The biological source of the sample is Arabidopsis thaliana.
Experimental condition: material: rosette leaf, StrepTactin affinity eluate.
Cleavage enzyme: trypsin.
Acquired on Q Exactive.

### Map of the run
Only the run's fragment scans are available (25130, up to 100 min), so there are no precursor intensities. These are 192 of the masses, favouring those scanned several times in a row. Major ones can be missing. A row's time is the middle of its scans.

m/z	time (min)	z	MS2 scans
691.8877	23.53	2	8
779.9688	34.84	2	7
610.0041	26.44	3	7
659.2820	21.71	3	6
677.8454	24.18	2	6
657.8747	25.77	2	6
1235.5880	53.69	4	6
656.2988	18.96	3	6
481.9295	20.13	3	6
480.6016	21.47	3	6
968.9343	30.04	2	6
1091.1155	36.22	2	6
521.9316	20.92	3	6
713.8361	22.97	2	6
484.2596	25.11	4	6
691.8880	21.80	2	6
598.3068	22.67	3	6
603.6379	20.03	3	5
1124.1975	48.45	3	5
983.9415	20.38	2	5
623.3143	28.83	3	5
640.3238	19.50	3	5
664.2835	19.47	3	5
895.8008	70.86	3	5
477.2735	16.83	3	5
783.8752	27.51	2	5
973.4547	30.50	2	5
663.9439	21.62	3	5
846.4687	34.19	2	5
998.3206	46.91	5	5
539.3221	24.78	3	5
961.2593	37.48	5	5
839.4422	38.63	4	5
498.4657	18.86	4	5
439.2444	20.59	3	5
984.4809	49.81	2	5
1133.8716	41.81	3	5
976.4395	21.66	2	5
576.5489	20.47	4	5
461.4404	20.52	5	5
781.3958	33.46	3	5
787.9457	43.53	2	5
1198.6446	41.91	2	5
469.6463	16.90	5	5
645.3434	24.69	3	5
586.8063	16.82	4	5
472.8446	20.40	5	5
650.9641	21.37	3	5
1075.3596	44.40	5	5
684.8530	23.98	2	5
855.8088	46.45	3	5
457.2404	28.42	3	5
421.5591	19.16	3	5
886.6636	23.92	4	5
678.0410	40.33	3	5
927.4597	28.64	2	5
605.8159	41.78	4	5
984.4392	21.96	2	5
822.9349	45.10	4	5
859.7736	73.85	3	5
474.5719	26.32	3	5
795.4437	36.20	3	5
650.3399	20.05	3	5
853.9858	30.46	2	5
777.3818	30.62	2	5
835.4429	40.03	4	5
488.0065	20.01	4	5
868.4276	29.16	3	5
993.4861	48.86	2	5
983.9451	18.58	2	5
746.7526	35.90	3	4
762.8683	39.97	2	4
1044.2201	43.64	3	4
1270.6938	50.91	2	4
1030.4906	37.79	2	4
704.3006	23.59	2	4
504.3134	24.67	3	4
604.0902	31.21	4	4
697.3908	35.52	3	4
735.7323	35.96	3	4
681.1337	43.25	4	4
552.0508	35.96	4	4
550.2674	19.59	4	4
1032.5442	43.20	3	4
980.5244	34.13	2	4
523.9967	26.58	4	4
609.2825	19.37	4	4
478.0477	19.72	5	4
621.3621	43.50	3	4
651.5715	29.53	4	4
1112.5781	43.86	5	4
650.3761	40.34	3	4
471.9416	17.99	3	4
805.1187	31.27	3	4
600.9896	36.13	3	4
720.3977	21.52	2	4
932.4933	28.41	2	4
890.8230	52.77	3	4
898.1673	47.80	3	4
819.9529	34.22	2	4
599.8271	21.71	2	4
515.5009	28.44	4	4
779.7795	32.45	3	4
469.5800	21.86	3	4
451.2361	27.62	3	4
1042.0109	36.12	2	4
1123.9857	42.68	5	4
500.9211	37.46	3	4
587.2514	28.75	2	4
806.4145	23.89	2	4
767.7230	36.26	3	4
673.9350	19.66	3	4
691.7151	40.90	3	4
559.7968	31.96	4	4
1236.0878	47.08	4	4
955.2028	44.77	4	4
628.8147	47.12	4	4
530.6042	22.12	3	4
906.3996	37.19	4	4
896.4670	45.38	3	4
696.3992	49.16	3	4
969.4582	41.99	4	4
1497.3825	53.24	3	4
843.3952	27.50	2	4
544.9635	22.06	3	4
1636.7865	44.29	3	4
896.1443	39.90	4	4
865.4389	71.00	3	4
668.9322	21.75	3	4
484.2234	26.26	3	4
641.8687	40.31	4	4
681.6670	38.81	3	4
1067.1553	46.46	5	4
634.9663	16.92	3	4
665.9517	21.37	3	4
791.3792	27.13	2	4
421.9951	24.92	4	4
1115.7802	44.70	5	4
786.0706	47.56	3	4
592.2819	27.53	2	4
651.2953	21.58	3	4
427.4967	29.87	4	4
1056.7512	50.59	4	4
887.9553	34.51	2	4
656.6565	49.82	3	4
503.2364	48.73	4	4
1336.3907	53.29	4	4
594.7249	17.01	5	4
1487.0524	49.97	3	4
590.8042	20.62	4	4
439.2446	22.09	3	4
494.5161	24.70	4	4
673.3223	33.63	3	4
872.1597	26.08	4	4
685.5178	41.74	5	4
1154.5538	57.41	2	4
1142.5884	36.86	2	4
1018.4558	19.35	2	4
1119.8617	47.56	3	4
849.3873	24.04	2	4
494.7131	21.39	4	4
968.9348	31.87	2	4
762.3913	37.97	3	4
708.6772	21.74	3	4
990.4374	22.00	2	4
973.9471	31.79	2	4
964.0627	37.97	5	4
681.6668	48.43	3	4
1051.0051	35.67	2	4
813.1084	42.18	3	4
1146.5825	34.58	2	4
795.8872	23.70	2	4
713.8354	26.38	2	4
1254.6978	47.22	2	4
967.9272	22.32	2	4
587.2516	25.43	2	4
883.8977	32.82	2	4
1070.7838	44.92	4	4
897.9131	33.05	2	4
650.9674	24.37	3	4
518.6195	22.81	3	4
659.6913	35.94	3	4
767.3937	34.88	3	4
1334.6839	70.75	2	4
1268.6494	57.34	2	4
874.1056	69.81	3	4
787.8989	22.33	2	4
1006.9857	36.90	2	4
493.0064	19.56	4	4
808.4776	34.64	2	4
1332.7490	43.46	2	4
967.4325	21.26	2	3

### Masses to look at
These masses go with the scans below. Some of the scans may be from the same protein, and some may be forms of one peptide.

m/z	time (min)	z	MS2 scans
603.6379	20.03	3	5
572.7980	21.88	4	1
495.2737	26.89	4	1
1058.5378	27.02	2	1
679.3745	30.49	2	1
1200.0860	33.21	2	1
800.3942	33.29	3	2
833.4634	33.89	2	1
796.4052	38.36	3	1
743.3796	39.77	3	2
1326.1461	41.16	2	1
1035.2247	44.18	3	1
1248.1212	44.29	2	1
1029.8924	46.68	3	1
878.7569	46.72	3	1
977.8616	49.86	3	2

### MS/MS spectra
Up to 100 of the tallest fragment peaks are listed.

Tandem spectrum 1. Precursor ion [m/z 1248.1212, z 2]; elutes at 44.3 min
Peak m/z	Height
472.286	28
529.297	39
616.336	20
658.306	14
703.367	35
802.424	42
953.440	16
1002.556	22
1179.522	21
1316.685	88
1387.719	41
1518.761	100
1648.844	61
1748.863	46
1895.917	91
Hits:
  LTQQEFTEMAWQSIVSSPDVAK - highly likely, 90%
From: Chaperone protein ClpB3, chloroplastic (CLPB3, Q9LF37)
Matched peaks: 529.297 (y5) | 616.336 (y6) | 703.367 (y7) | 802.424 (y8) | 1002.556 (y10) | 1316.685 (y12) | 1387.719 (y13) | 1518.761 (y14) | 1748.863 (y16) | 1895.917 (y17) | 1179.522 (b10)

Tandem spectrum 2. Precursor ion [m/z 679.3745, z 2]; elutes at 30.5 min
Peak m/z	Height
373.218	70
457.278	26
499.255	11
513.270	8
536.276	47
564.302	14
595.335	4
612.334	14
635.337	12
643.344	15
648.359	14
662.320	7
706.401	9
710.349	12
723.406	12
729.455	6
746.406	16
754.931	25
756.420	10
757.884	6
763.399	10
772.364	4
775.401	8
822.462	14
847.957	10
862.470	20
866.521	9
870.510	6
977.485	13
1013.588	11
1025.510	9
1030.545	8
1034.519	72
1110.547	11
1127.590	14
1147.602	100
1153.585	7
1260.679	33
Hits:
  PLLGDVQVYPEK - almost certain, 99%
From: Elongation factor 2 (LOS1, Q9ASR1)
Matched peaks: 536.276 (y4) | 635.337 (y5) | 763.399 (y6) | 862.470 (y7) | 977.485 (y8) | 1034.519 (y9) | 1147.602 (y10) | 1260.679 (y11) | 595.335 (b6) | 723.406 (b7) | 822.462 (b8)

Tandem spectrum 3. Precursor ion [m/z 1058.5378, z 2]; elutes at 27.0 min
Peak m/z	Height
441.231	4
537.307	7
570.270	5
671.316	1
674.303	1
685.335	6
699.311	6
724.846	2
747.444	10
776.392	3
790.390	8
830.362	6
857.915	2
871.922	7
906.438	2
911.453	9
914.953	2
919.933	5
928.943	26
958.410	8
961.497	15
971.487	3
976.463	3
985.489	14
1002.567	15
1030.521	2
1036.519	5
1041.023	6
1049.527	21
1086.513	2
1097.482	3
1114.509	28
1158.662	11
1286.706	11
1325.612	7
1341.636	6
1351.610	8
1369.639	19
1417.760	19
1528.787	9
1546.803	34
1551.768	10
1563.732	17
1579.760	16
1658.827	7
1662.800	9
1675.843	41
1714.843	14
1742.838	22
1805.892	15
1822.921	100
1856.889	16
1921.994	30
Hits:
  GHVFEEMQRPGTPLYNIK - almost certain, 99%
From: Elongation factor 2 (LOS1, Q9ASR1)
Matched peaks: 537.307 (y4) | 747.444 (y6) | 1002.567 (y9) | 1158.662 (y10) | 1286.706 (y11) | 1417.760 (y12) | 1546.803 (y13) | 1675.843 (y14) | 1822.921 (y15) | 1921.994 (y16) | 961.497 (y16++) | 441.231 (b4) | 570.270 (b5) | 699.311 (b6) | 830.362 (b7) | 958.410 (b8) | 1114.509 (b9) | 1369.639 (b12) | 1579.760 (b14) | 790.390 (b14++) | 1742.838 (b15) | 871.922 (b15++) | 1856.889 (b16) | 928.943 (b16++) | 985.489 (b17++) | 1528.787 (y13-H2O) | 1658.827 (y14-NH3) | 1805.892 (y15-NH3) | 1097.482 (b9-NH3) | 1351.610 (b12-H2O) | 724.846 (b13-H2O++) | 919.933 (b16-H2O++) | 976.463 (b17-H2O++) | 671.316 (a6) | 1086.513 (a9) | 1341.636 (a12) | 1551.768 (a14) | 1714.843 (a15) | 1049.527 (precursor-H2O++)

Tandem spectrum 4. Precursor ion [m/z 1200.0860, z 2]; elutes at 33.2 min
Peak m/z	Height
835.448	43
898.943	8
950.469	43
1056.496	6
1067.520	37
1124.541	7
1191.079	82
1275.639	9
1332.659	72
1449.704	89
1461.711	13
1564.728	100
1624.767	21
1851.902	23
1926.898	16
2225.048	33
Hits:
  YRVENLYEGPLDDQYANAIR - almost certain, 99%
From: Elongation factor 2 (LOS1, Q9ASR1)
Matched peaks: 835.448 (y7) | 950.469 (y8) | 1275.639 (y11) | 1332.659 (y12) | 1461.711 (y13) | 1624.767 (y14) | 1851.902 (y16) | 1067.520 (b8) | 1124.541 (b9) | 1449.704 (b12) | 1564.728 (b13) | 1926.898 (b16) | 1056.496 (b18++) | 2225.048 (b19) | 1191.079 (precursor-H2O++)

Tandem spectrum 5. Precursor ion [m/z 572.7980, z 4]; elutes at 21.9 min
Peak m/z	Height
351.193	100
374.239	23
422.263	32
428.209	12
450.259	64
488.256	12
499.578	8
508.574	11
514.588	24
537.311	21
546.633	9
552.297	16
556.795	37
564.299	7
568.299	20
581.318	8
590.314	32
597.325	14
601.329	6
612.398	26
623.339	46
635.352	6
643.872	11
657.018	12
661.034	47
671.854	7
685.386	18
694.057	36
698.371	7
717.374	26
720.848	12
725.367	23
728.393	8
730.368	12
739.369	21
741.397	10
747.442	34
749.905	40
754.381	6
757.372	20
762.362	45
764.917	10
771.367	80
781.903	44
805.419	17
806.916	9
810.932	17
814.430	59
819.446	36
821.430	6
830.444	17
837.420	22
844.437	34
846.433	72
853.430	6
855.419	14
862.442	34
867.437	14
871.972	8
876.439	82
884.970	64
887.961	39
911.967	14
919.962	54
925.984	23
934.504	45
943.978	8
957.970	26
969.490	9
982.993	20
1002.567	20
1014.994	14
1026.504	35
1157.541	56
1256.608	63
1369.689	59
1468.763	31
Compared with scan 3, the neutral mass is about 172.10 Da heavier. Shared peaks include scan 3's y4, y6 and y9. Shifted by that mass, divided by the ion's charge: scan 3's b14++ to 876.439 (b15++ here), b15++ to 957.970 (b16++ here), b16++ to 1014.994 (b17++ here).
Hits:
  RGHVFEEM(ox)QRPGTPLYNIK - almost certain, 99%
From: Elongation factor 2 (LOS1, Q9ASR1)
Matched peaks: 374.239 (y3) | 537.311 (y4) | 747.442 (y6) | 1002.567 (y9) | 643.872 (y11++) | 717.374 (y12++) | 781.903 (y13++) | 846.433 (y14++) | 919.962 (y15++) | 969.490 (y16++) | 351.193 (b3) | 450.259 (b4) | 597.325 (b5) | 855.419 (b7) | 428.209 (b7++) | 720.848 (b12++) | 771.367 (b13++) | 514.588 (b13+++) | 876.439 (b15++) | 957.970 (b16++) | 1014.994 (b17++) | 635.352 (y11-NH3++) | 685.386 (y12-CH4SO++) | 749.905 (y13-CH4SO++) | 814.430 (y14-CH4SO++) | 837.420 (y14-H2O++) | 887.961 (y15-CH4SO++) | 762.362 (b13-H2O++) | 867.437 (b15-H2O++) | 422.263 (a4) | 556.795 (precursor-CH4SO++++) | 568.299 (precursor-H2O++++) | 488.256 (internal PLYN)

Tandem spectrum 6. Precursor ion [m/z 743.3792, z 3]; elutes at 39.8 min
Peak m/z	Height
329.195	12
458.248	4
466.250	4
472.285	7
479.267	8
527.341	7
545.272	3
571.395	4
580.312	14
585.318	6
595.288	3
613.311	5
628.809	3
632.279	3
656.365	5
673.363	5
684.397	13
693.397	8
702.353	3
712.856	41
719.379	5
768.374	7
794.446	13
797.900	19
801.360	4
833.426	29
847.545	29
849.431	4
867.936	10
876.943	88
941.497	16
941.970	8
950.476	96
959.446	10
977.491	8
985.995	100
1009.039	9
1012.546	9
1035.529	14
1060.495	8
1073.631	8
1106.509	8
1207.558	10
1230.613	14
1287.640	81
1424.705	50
Hits:
  GTVAFSAGLHGW(diox)AFTLTNFAK - highly likely, 90%
From: Elongation factor 2 (LOS1, Q9ASR1)
Matched peaks: 479.267 (y4) | 580.312 (y5) | 693.397 (y6) | 794.446 (y7) | 1012.546 (y9) | 1230.613 (y10) | 1287.640 (y11) | 1424.705 (y12) | 712.856 (y12++) | 797.900 (y14++) | 833.426 (y15++) | 876.943 (y16++) | 950.476 (y17++) | 985.995 (y18++) | 1035.529 (y19++) | 941.497 (b10) | 768.374 (b15++) | 867.936 (y16-H2O++) | 941.970 (y17-NH3++) | 977.491 (y18-NH3++) | 458.248 (b5-H2O) | 545.272 (b6-H2O)

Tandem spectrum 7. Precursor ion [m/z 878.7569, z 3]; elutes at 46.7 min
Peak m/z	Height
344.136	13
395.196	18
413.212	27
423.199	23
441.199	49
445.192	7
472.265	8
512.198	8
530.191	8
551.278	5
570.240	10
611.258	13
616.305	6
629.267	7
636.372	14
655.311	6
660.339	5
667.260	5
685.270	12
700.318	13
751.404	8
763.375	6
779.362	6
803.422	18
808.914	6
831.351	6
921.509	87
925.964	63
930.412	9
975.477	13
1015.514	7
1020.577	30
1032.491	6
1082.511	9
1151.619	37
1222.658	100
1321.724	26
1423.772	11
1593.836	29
Hits:
  (pyro)-QETVEDVPC(cam)GNTVAMVGLDQFITK - almost certain, 99%
From: Elongation factor 2 (LOS1, Q9ASR1)
Matched peaks: 636.372 (y5) | 751.404 (y6) | 921.509 (y8) | 1020.577 (y9) | 1151.619 (y10) | 1222.658 (y11) | 1321.724 (y12) | 1593.836 (y15) | 925.964 (y17++) | 441.199 (b4) | 570.240 (b5) | 685.270 (b6) | 667.260 (b6-H2O) | 445.192 (internal TVED)

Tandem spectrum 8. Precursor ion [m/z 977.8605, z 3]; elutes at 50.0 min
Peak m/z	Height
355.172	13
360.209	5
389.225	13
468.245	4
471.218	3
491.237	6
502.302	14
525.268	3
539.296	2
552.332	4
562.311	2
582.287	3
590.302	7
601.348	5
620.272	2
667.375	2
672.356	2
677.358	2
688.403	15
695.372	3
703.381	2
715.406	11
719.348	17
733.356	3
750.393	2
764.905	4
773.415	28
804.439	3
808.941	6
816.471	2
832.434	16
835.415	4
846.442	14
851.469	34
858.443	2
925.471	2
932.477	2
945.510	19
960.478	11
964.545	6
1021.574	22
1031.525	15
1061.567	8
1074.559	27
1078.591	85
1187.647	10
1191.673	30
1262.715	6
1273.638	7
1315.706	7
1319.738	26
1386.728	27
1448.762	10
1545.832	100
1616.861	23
Hits:
  LLEPVYMVEIQAPEGALGGIYSVLNQK - almost certain, 99%
From: Elongation factor 2 (LOS1, Q9ASR1)
Matched peaks: 502.302 (y4) | 688.403 (y6) | 851.469 (y7) | 964.545 (y8) | 1021.574 (y9) | 1078.591 (y10) | 1191.673 (y11) | 1262.715 (y12) | 1319.738 (y13) | 1448.762 (y14) | 1545.832 (y15) | 773.415 (y15++) | 1616.861 (y16) | 808.941 (y16++) | 552.332 (b5) | 715.406 (b6) | 846.442 (b7) | 945.510 (b8) | 1074.559 (b9) | 1187.647 (b10) | 1315.706 (b11) | 1386.728 (b12) | 1061.567 (y10-NH3) | 764.905 (y15-NH3++) | 468.245 (internal PEGAL) | 491.237 (internal PVYM) | 525.268 (internal PEGALG) | 590.302 (internal PVYMV) | 719.348 (internal PVYMVE)

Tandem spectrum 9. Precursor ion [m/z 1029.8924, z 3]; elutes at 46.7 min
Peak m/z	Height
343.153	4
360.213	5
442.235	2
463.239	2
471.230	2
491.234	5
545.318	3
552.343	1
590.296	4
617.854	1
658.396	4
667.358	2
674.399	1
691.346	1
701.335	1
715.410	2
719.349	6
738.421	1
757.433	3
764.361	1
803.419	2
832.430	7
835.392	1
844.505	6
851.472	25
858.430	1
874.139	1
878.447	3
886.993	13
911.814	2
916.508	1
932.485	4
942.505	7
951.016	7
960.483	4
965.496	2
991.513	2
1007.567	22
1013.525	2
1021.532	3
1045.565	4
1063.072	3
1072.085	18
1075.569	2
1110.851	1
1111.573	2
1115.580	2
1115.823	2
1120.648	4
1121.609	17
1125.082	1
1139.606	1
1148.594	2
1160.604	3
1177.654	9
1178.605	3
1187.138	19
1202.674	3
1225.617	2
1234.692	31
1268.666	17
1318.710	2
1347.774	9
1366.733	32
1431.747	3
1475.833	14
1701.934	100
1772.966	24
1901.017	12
Relative to scan 8, this peptide measures about 156.10 Da heavier. The peaks in common include scan 8's b5 and b6. Shifted by that mass: that scan's y4 to 658.396 (y5 here), y6 to 844.505 (y7 here), y7 to 1007.567 (y8 here), y8 to 1120.648 (y9 here), y9 to 1177.654 (y10 here).
Hits:
  LLEPVYMVEIQAPEGALGGIYSVLNQKR - almost certain, 99%
From: Elongation factor 2 (LOS1, Q9ASR1)
Matched peaks: 545.318 (y4) | 658.396 (y5) | 844.505 (y7) | 1007.567 (y8) | 1120.648 (y9) | 1177.654 (y10) | 1234.692 (y11) | 617.854 (y11++) | 1347.774 (y12) | 674.399 (y12++) | 1475.833 (y14) | 738.421 (y14++) | 1701.934 (y16) | 851.472 (y16++) | 1772.966 (y17) | 886.993 (y17++) | 1901.017 (y18) | 951.016 (y18++) | 1072.085 (y20++) | 1121.609 (y21++) | 1187.138 (y22++) | 1268.666 (y23++) | 1366.733 (y25++) | 552.343 (b5) | 715.410 (b6) | 942.505 (y18-NH3++) | 1063.072 (y20-H2O++) | 1178.605 (y22-NH3++) | 442.235 (internal EIQA) | 491.234 (internal PVYM) | 719.349 (internal PVYMVE)

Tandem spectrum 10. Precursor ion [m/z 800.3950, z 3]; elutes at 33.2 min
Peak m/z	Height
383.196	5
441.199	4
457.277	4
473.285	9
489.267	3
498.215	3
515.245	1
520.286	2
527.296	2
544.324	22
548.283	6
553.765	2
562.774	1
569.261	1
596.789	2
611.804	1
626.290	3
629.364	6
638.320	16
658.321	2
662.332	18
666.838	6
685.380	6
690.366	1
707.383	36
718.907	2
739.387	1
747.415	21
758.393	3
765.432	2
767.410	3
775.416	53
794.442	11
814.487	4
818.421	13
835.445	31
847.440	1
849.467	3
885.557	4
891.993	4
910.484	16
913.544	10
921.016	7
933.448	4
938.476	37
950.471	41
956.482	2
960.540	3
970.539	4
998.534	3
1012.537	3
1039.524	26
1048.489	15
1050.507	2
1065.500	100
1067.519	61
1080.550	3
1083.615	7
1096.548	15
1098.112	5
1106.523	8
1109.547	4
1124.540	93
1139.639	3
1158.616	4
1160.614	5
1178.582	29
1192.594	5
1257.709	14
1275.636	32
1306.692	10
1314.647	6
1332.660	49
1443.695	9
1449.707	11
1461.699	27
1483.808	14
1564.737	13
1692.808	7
Same neutral mass as scan 4, at another charge and at about the same time. The peaks in common include scan 4's b9, b12, b13, y7, y8, y11, y12 and y13.
Hits:
  YRVENLYEGPLDDQYANAIR - almost certain, 99%
From: Elongation factor 2 (LOS1, Q9ASR1)
Matched peaks: 473.285 (y4) | 544.324 (y5) | 707.383 (y6) | 835.445 (y7) | 950.471 (y8) | 1065.500 (y9) | 1178.582 (y10) | 1275.636 (y11) | 638.320 (y11++) | 1332.660 (y12) | 666.838 (y12++) | 1461.699 (y13) | 548.283 (b4) | 662.332 (b5) | 775.416 (b6) | 938.476 (b7) | 1067.519 (b8) | 1124.540 (b9) | 562.774 (b9++) | 1449.707 (b12) | 1564.737 (b13) | 1692.808 (b14) | 527.296 (y5-NH3) | 690.366 (y6-NH3) | 818.421 (y7-NH3) | 933.448 (y8-NH3) | 1314.647 (y12-H2O) | 658.321 (y12-NH3++) | 1443.695 (y13-H2O) | 1109.547 (y19-H2O++) | 758.393 (b6-NH3) | 1050.507 (b8-NH3) | 1106.523 (b9-H2O) | 553.765 (b9-H2O++) | 520.286 (a4) | 747.415 (a6) | 910.484 (a7) | 1039.524 (a8) | 1096.548 (a9) | 383.196 (internal GPLD) | 441.199 (internal PLDD) | 569.261 (internal PLDDQ)

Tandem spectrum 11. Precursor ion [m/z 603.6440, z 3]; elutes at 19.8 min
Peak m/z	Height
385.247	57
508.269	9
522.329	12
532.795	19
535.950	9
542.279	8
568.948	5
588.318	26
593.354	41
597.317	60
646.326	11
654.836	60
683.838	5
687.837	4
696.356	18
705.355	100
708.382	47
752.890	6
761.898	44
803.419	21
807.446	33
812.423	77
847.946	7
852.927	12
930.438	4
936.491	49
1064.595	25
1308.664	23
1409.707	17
Hits:
  NATLTN(deam)EKEVDAHPIR - more likely than not, 80%
  NATLTN(deam)EKEVDAHPLR - less likely, 20%
The I/L forms fit the peaks equally well.
From: Elongation factor 2 (LOS1, Q9ASR1)
Matched peaks under the best match: 593.354 (y5) | 708.382 (y6) | 807.446 (y7) | 936.491 (y8) | 1064.595 (y9) | 532.795 (y9++) | 597.317 (y10++) | 1308.664 (y11) | 654.836 (y11++) | 1409.707 (y12) | 705.355 (y12++) | 761.898 (y13++) | 508.269 (y13+++) | 812.423 (y14++) | 847.946 (y15++) | 588.318 (y10-H2O++) | 646.326 (y11-NH3++) | 696.356 (y12-H2O++) | 752.890 (y13-H2O++) | 803.419 (y14-H2O++) | 542.279 (b10-H2O++)

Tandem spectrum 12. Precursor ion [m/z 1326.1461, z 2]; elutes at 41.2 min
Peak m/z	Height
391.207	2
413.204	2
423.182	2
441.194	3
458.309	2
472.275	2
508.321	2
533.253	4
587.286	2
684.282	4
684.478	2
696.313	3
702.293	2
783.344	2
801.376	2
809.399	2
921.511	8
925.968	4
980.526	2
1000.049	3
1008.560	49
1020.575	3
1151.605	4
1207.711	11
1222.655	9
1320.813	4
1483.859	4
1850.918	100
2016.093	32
Against scan 7, the neutral mass is about 17.03 Da heavier. Shared peaks include scan 7's y8, y9, y10, y11 and y17++. Moved by the same mass: that scan's b6 to 702.293.
Hits:
  QETVEDVPC(cam)GNTVAMVGLDQFITK - highly likely, 90%
From: Elongation factor 2 (LOS1, Q9ASR1)
Matched peaks: 508.321 (y4) | 921.511 (y8) | 1020.575 (y9) | 1151.605 (y10) | 1222.655 (y11) | 1850.918 (y17) | 925.968 (y17++) | 702.293 (b6) | 801.376 (b7) | 441.194 (b4-NH3) | 684.282 (b6-H2O) | 783.344 (b7-H2O)

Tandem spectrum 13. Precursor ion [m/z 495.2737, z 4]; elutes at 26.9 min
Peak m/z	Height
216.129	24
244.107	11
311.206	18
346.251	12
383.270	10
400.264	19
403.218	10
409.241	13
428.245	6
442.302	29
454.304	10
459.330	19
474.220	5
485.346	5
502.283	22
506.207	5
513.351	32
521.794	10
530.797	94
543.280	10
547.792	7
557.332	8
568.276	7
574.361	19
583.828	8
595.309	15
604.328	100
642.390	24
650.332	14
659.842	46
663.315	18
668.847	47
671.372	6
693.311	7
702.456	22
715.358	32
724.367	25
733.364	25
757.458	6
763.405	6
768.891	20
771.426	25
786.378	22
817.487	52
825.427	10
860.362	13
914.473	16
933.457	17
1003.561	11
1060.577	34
Hits:
  SKILAEEFGWDKDLAKK - almost certain, 99%
From: Elongation factor 2 (LOS1, Q9ASR1)
Matched peaks: 346.251 (y3) | 459.330 (y4) | 574.361 (y5) | 702.456 (y6) | 817.487 (y7) | 409.241 (y7++) | 1003.561 (y8) | 502.283 (y8++) | 1060.577 (y9) | 530.797 (y9++) | 604.328 (y10++) | 403.218 (y10+++) | 668.847 (y11++) | 733.364 (y12++) | 768.891 (y13++) | 825.427 (y14++) | 442.302 (b4) | 642.390 (b6) | 771.426 (b7) | 557.332 (y5-NH3) | 521.794 (y9-H2O++) | 659.842 (y11-H2O++) | 724.367 (y12-H2O++) | 311.206 (b3-H2O) | 244.107 (internal GW) | 506.207 (internal FGWD)

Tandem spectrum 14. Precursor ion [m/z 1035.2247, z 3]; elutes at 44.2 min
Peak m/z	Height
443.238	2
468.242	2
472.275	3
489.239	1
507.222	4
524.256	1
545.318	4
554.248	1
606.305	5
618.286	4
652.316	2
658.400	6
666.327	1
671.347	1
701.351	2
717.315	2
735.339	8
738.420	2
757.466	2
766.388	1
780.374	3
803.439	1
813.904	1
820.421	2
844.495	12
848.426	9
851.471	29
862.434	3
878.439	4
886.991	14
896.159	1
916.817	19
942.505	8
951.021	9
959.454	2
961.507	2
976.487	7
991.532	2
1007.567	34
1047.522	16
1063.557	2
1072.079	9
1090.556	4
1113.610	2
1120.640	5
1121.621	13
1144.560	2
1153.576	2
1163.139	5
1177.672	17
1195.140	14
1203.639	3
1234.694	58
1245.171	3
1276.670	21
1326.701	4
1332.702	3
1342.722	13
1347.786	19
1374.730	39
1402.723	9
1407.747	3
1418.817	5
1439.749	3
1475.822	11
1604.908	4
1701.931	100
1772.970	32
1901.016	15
Against scan 9, the neutral mass is about 16.00 Da heavier. The peaks in common include that scan's y16, y16++, y17, y17++, y18, y18++, y20++ and y21++. Moved by the same mass, divided by the ion's charge: that scan's y22++ to 1195.140, y23++ to 1276.670, y25++ to 1374.730.
Hits:
  LLEPVYM(ox)VEIQAPEGALGGIYSVLNQKR - almost certain, 99%
From: Elongation factor 2 (LOS1, Q9ASR1)
Matched peaks: 545.318 (y4) | 658.400 (y5) | 757.466 (y6) | 844.495 (y7) | 1007.567 (y8) | 1120.640 (y9) | 1177.672 (y10) | 1234.694 (y11) | 1347.786 (y12) | 1418.817 (y13) | 1475.822 (y14) | 738.420 (y14++) | 1701.931 (y16) | 851.471 (y16++) | 1772.970 (y17) | 886.991 (y17++) | 1901.016 (y18) | 951.021 (y18++) | 1072.079 (y20++) | 1121.621 (y21++) | 1195.140 (y22++) | 1276.670 (y23++) | 1374.730 (y25++) | 916.817 (y25+++) | 862.434 (b7) | 961.507 (b8) | 1090.556 (b9) | 1203.639 (b10) | 1402.723 (b12) | 942.505 (y18-NH3++) | 1063.557 (y20-NH3++) | 1163.139 (y22-CH4SO++) | 1342.722 (y25-CH4SO++) | 489.239 (internal EPVY) | 735.339 (internal PVYM(ox)VE)

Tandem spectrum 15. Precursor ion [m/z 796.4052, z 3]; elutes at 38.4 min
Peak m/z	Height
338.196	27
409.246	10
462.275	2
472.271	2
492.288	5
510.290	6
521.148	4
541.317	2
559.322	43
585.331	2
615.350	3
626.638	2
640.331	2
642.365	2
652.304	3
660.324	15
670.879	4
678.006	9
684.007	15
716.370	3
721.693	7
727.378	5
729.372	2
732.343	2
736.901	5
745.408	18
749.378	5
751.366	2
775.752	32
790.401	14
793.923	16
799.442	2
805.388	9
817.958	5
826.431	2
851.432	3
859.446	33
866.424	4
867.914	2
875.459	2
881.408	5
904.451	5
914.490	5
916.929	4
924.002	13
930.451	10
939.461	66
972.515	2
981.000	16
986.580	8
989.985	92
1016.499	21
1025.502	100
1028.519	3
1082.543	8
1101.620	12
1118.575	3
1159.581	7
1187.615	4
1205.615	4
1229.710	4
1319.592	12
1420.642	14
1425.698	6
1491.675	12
Hits:
  (pyro)-QIIATC(cam)MNDQKDKLWPMLAK - almost certain, 99%
From: Elongation factor 2 (LOS1, Q9ASR1)
Matched peaks: 462.275 (y4) | 559.322 (y5) | 745.408 (y6) | 986.580 (y8) | 1101.620 (y9) | 1229.710 (y10) | 736.901 (y12++) | 793.923 (y13++) | 859.446 (y14++) | 939.461 (y15++) | 989.985 (y16++) | 1025.502 (y17++) | 684.007 (y17+++) | 721.693 (y18+++) | 409.246 (b4) | 510.290 (b5) | 670.879 (y11-NH3++) | 930.451 (y15-H2O++) | 1016.499 (y17-H2O++) | 492.288 (b5-H2O) | 790.401 (precursor-H2O+++) | 521.148 (internal C(cam)MND)

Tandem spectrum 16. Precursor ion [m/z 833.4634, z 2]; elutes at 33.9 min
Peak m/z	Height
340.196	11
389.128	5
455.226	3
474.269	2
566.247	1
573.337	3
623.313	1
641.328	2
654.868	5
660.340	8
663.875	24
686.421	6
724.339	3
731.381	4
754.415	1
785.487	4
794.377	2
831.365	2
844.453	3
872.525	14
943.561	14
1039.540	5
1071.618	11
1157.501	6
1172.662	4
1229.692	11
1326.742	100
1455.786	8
Hits:
  PLEPGTQASVLVADIR - almost certain, 99%
From: Elongation factor 2 (LOS1, Q9ASR1)
Matched peaks: 474.269 (y4) | 573.337 (y5) | 686.421 (y6) | 785.487 (y7) | 872.525 (y8) | 943.561 (y9) | 1071.618 (y10) | 1172.662 (y11) | 1229.692 (y12) | 1326.742 (y13) | 663.875 (y13++) | 1455.786 (y14) | 654.868 (y13-H2O++) | 455.226 (internal PGTQA)

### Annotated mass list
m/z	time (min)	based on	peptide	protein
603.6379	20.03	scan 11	NATLTN(deam)EKEVDAHPIR (I or L uncertain)	LOS1
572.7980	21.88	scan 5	RGHVFEEM(ox)QRPGTPLYNIK	LOS1
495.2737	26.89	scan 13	SKILAEEFGWDKDLAKK	LOS1
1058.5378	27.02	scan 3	GHVFEEMQRPGTPLYNIK	LOS1
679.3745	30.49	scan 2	PLLGDVQVYPEK	LOS1
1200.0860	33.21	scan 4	YRVENLYEGPLDDQYANAIR	LOS1
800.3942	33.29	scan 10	YRVENLYEGPLDDQYANAIR	LOS1
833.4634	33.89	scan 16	PLEPGTQASVLVADIR	LOS1
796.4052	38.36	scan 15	(pyro)-QIIATC(cam)MNDQKDKLWPMLAK	LOS1
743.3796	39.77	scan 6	GTVAFSAGLHGW(diox)AFTLTNFAK	LOS1
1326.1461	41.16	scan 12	QETVEDVPC(cam)GNTVAMVGLDQFITK	LOS1
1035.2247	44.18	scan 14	LLEPVYM(ox)VEIQAPEGALGGIYSVLNQKR	LOS1
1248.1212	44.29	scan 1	LTQQEFTEMAWQSIVSSPDVAK	CLPB3
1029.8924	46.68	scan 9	LLEPVYMVEIQAPEGALGGIYSVLNQKR	LOS1
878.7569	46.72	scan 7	(pyro)-QETVEDVPC(cam)GNTVAMVGLDQFITK	LOS1
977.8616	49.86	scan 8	LLEPVYMVEIQAPEGALGGIYSVLNQK	LOS1

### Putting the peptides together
- Scans 2, 3, 4, 5, 6, 7, 8, 9, 10, 11, 12, 13, 14, 15 and 16: 12 peptides of Elongation factor 2 (LOS1, Q9ASR1). These scans cover residues 195-227, 281-300, 349-368, 440-479, 617-633, 725-770 and 809-824 of its 843 residues.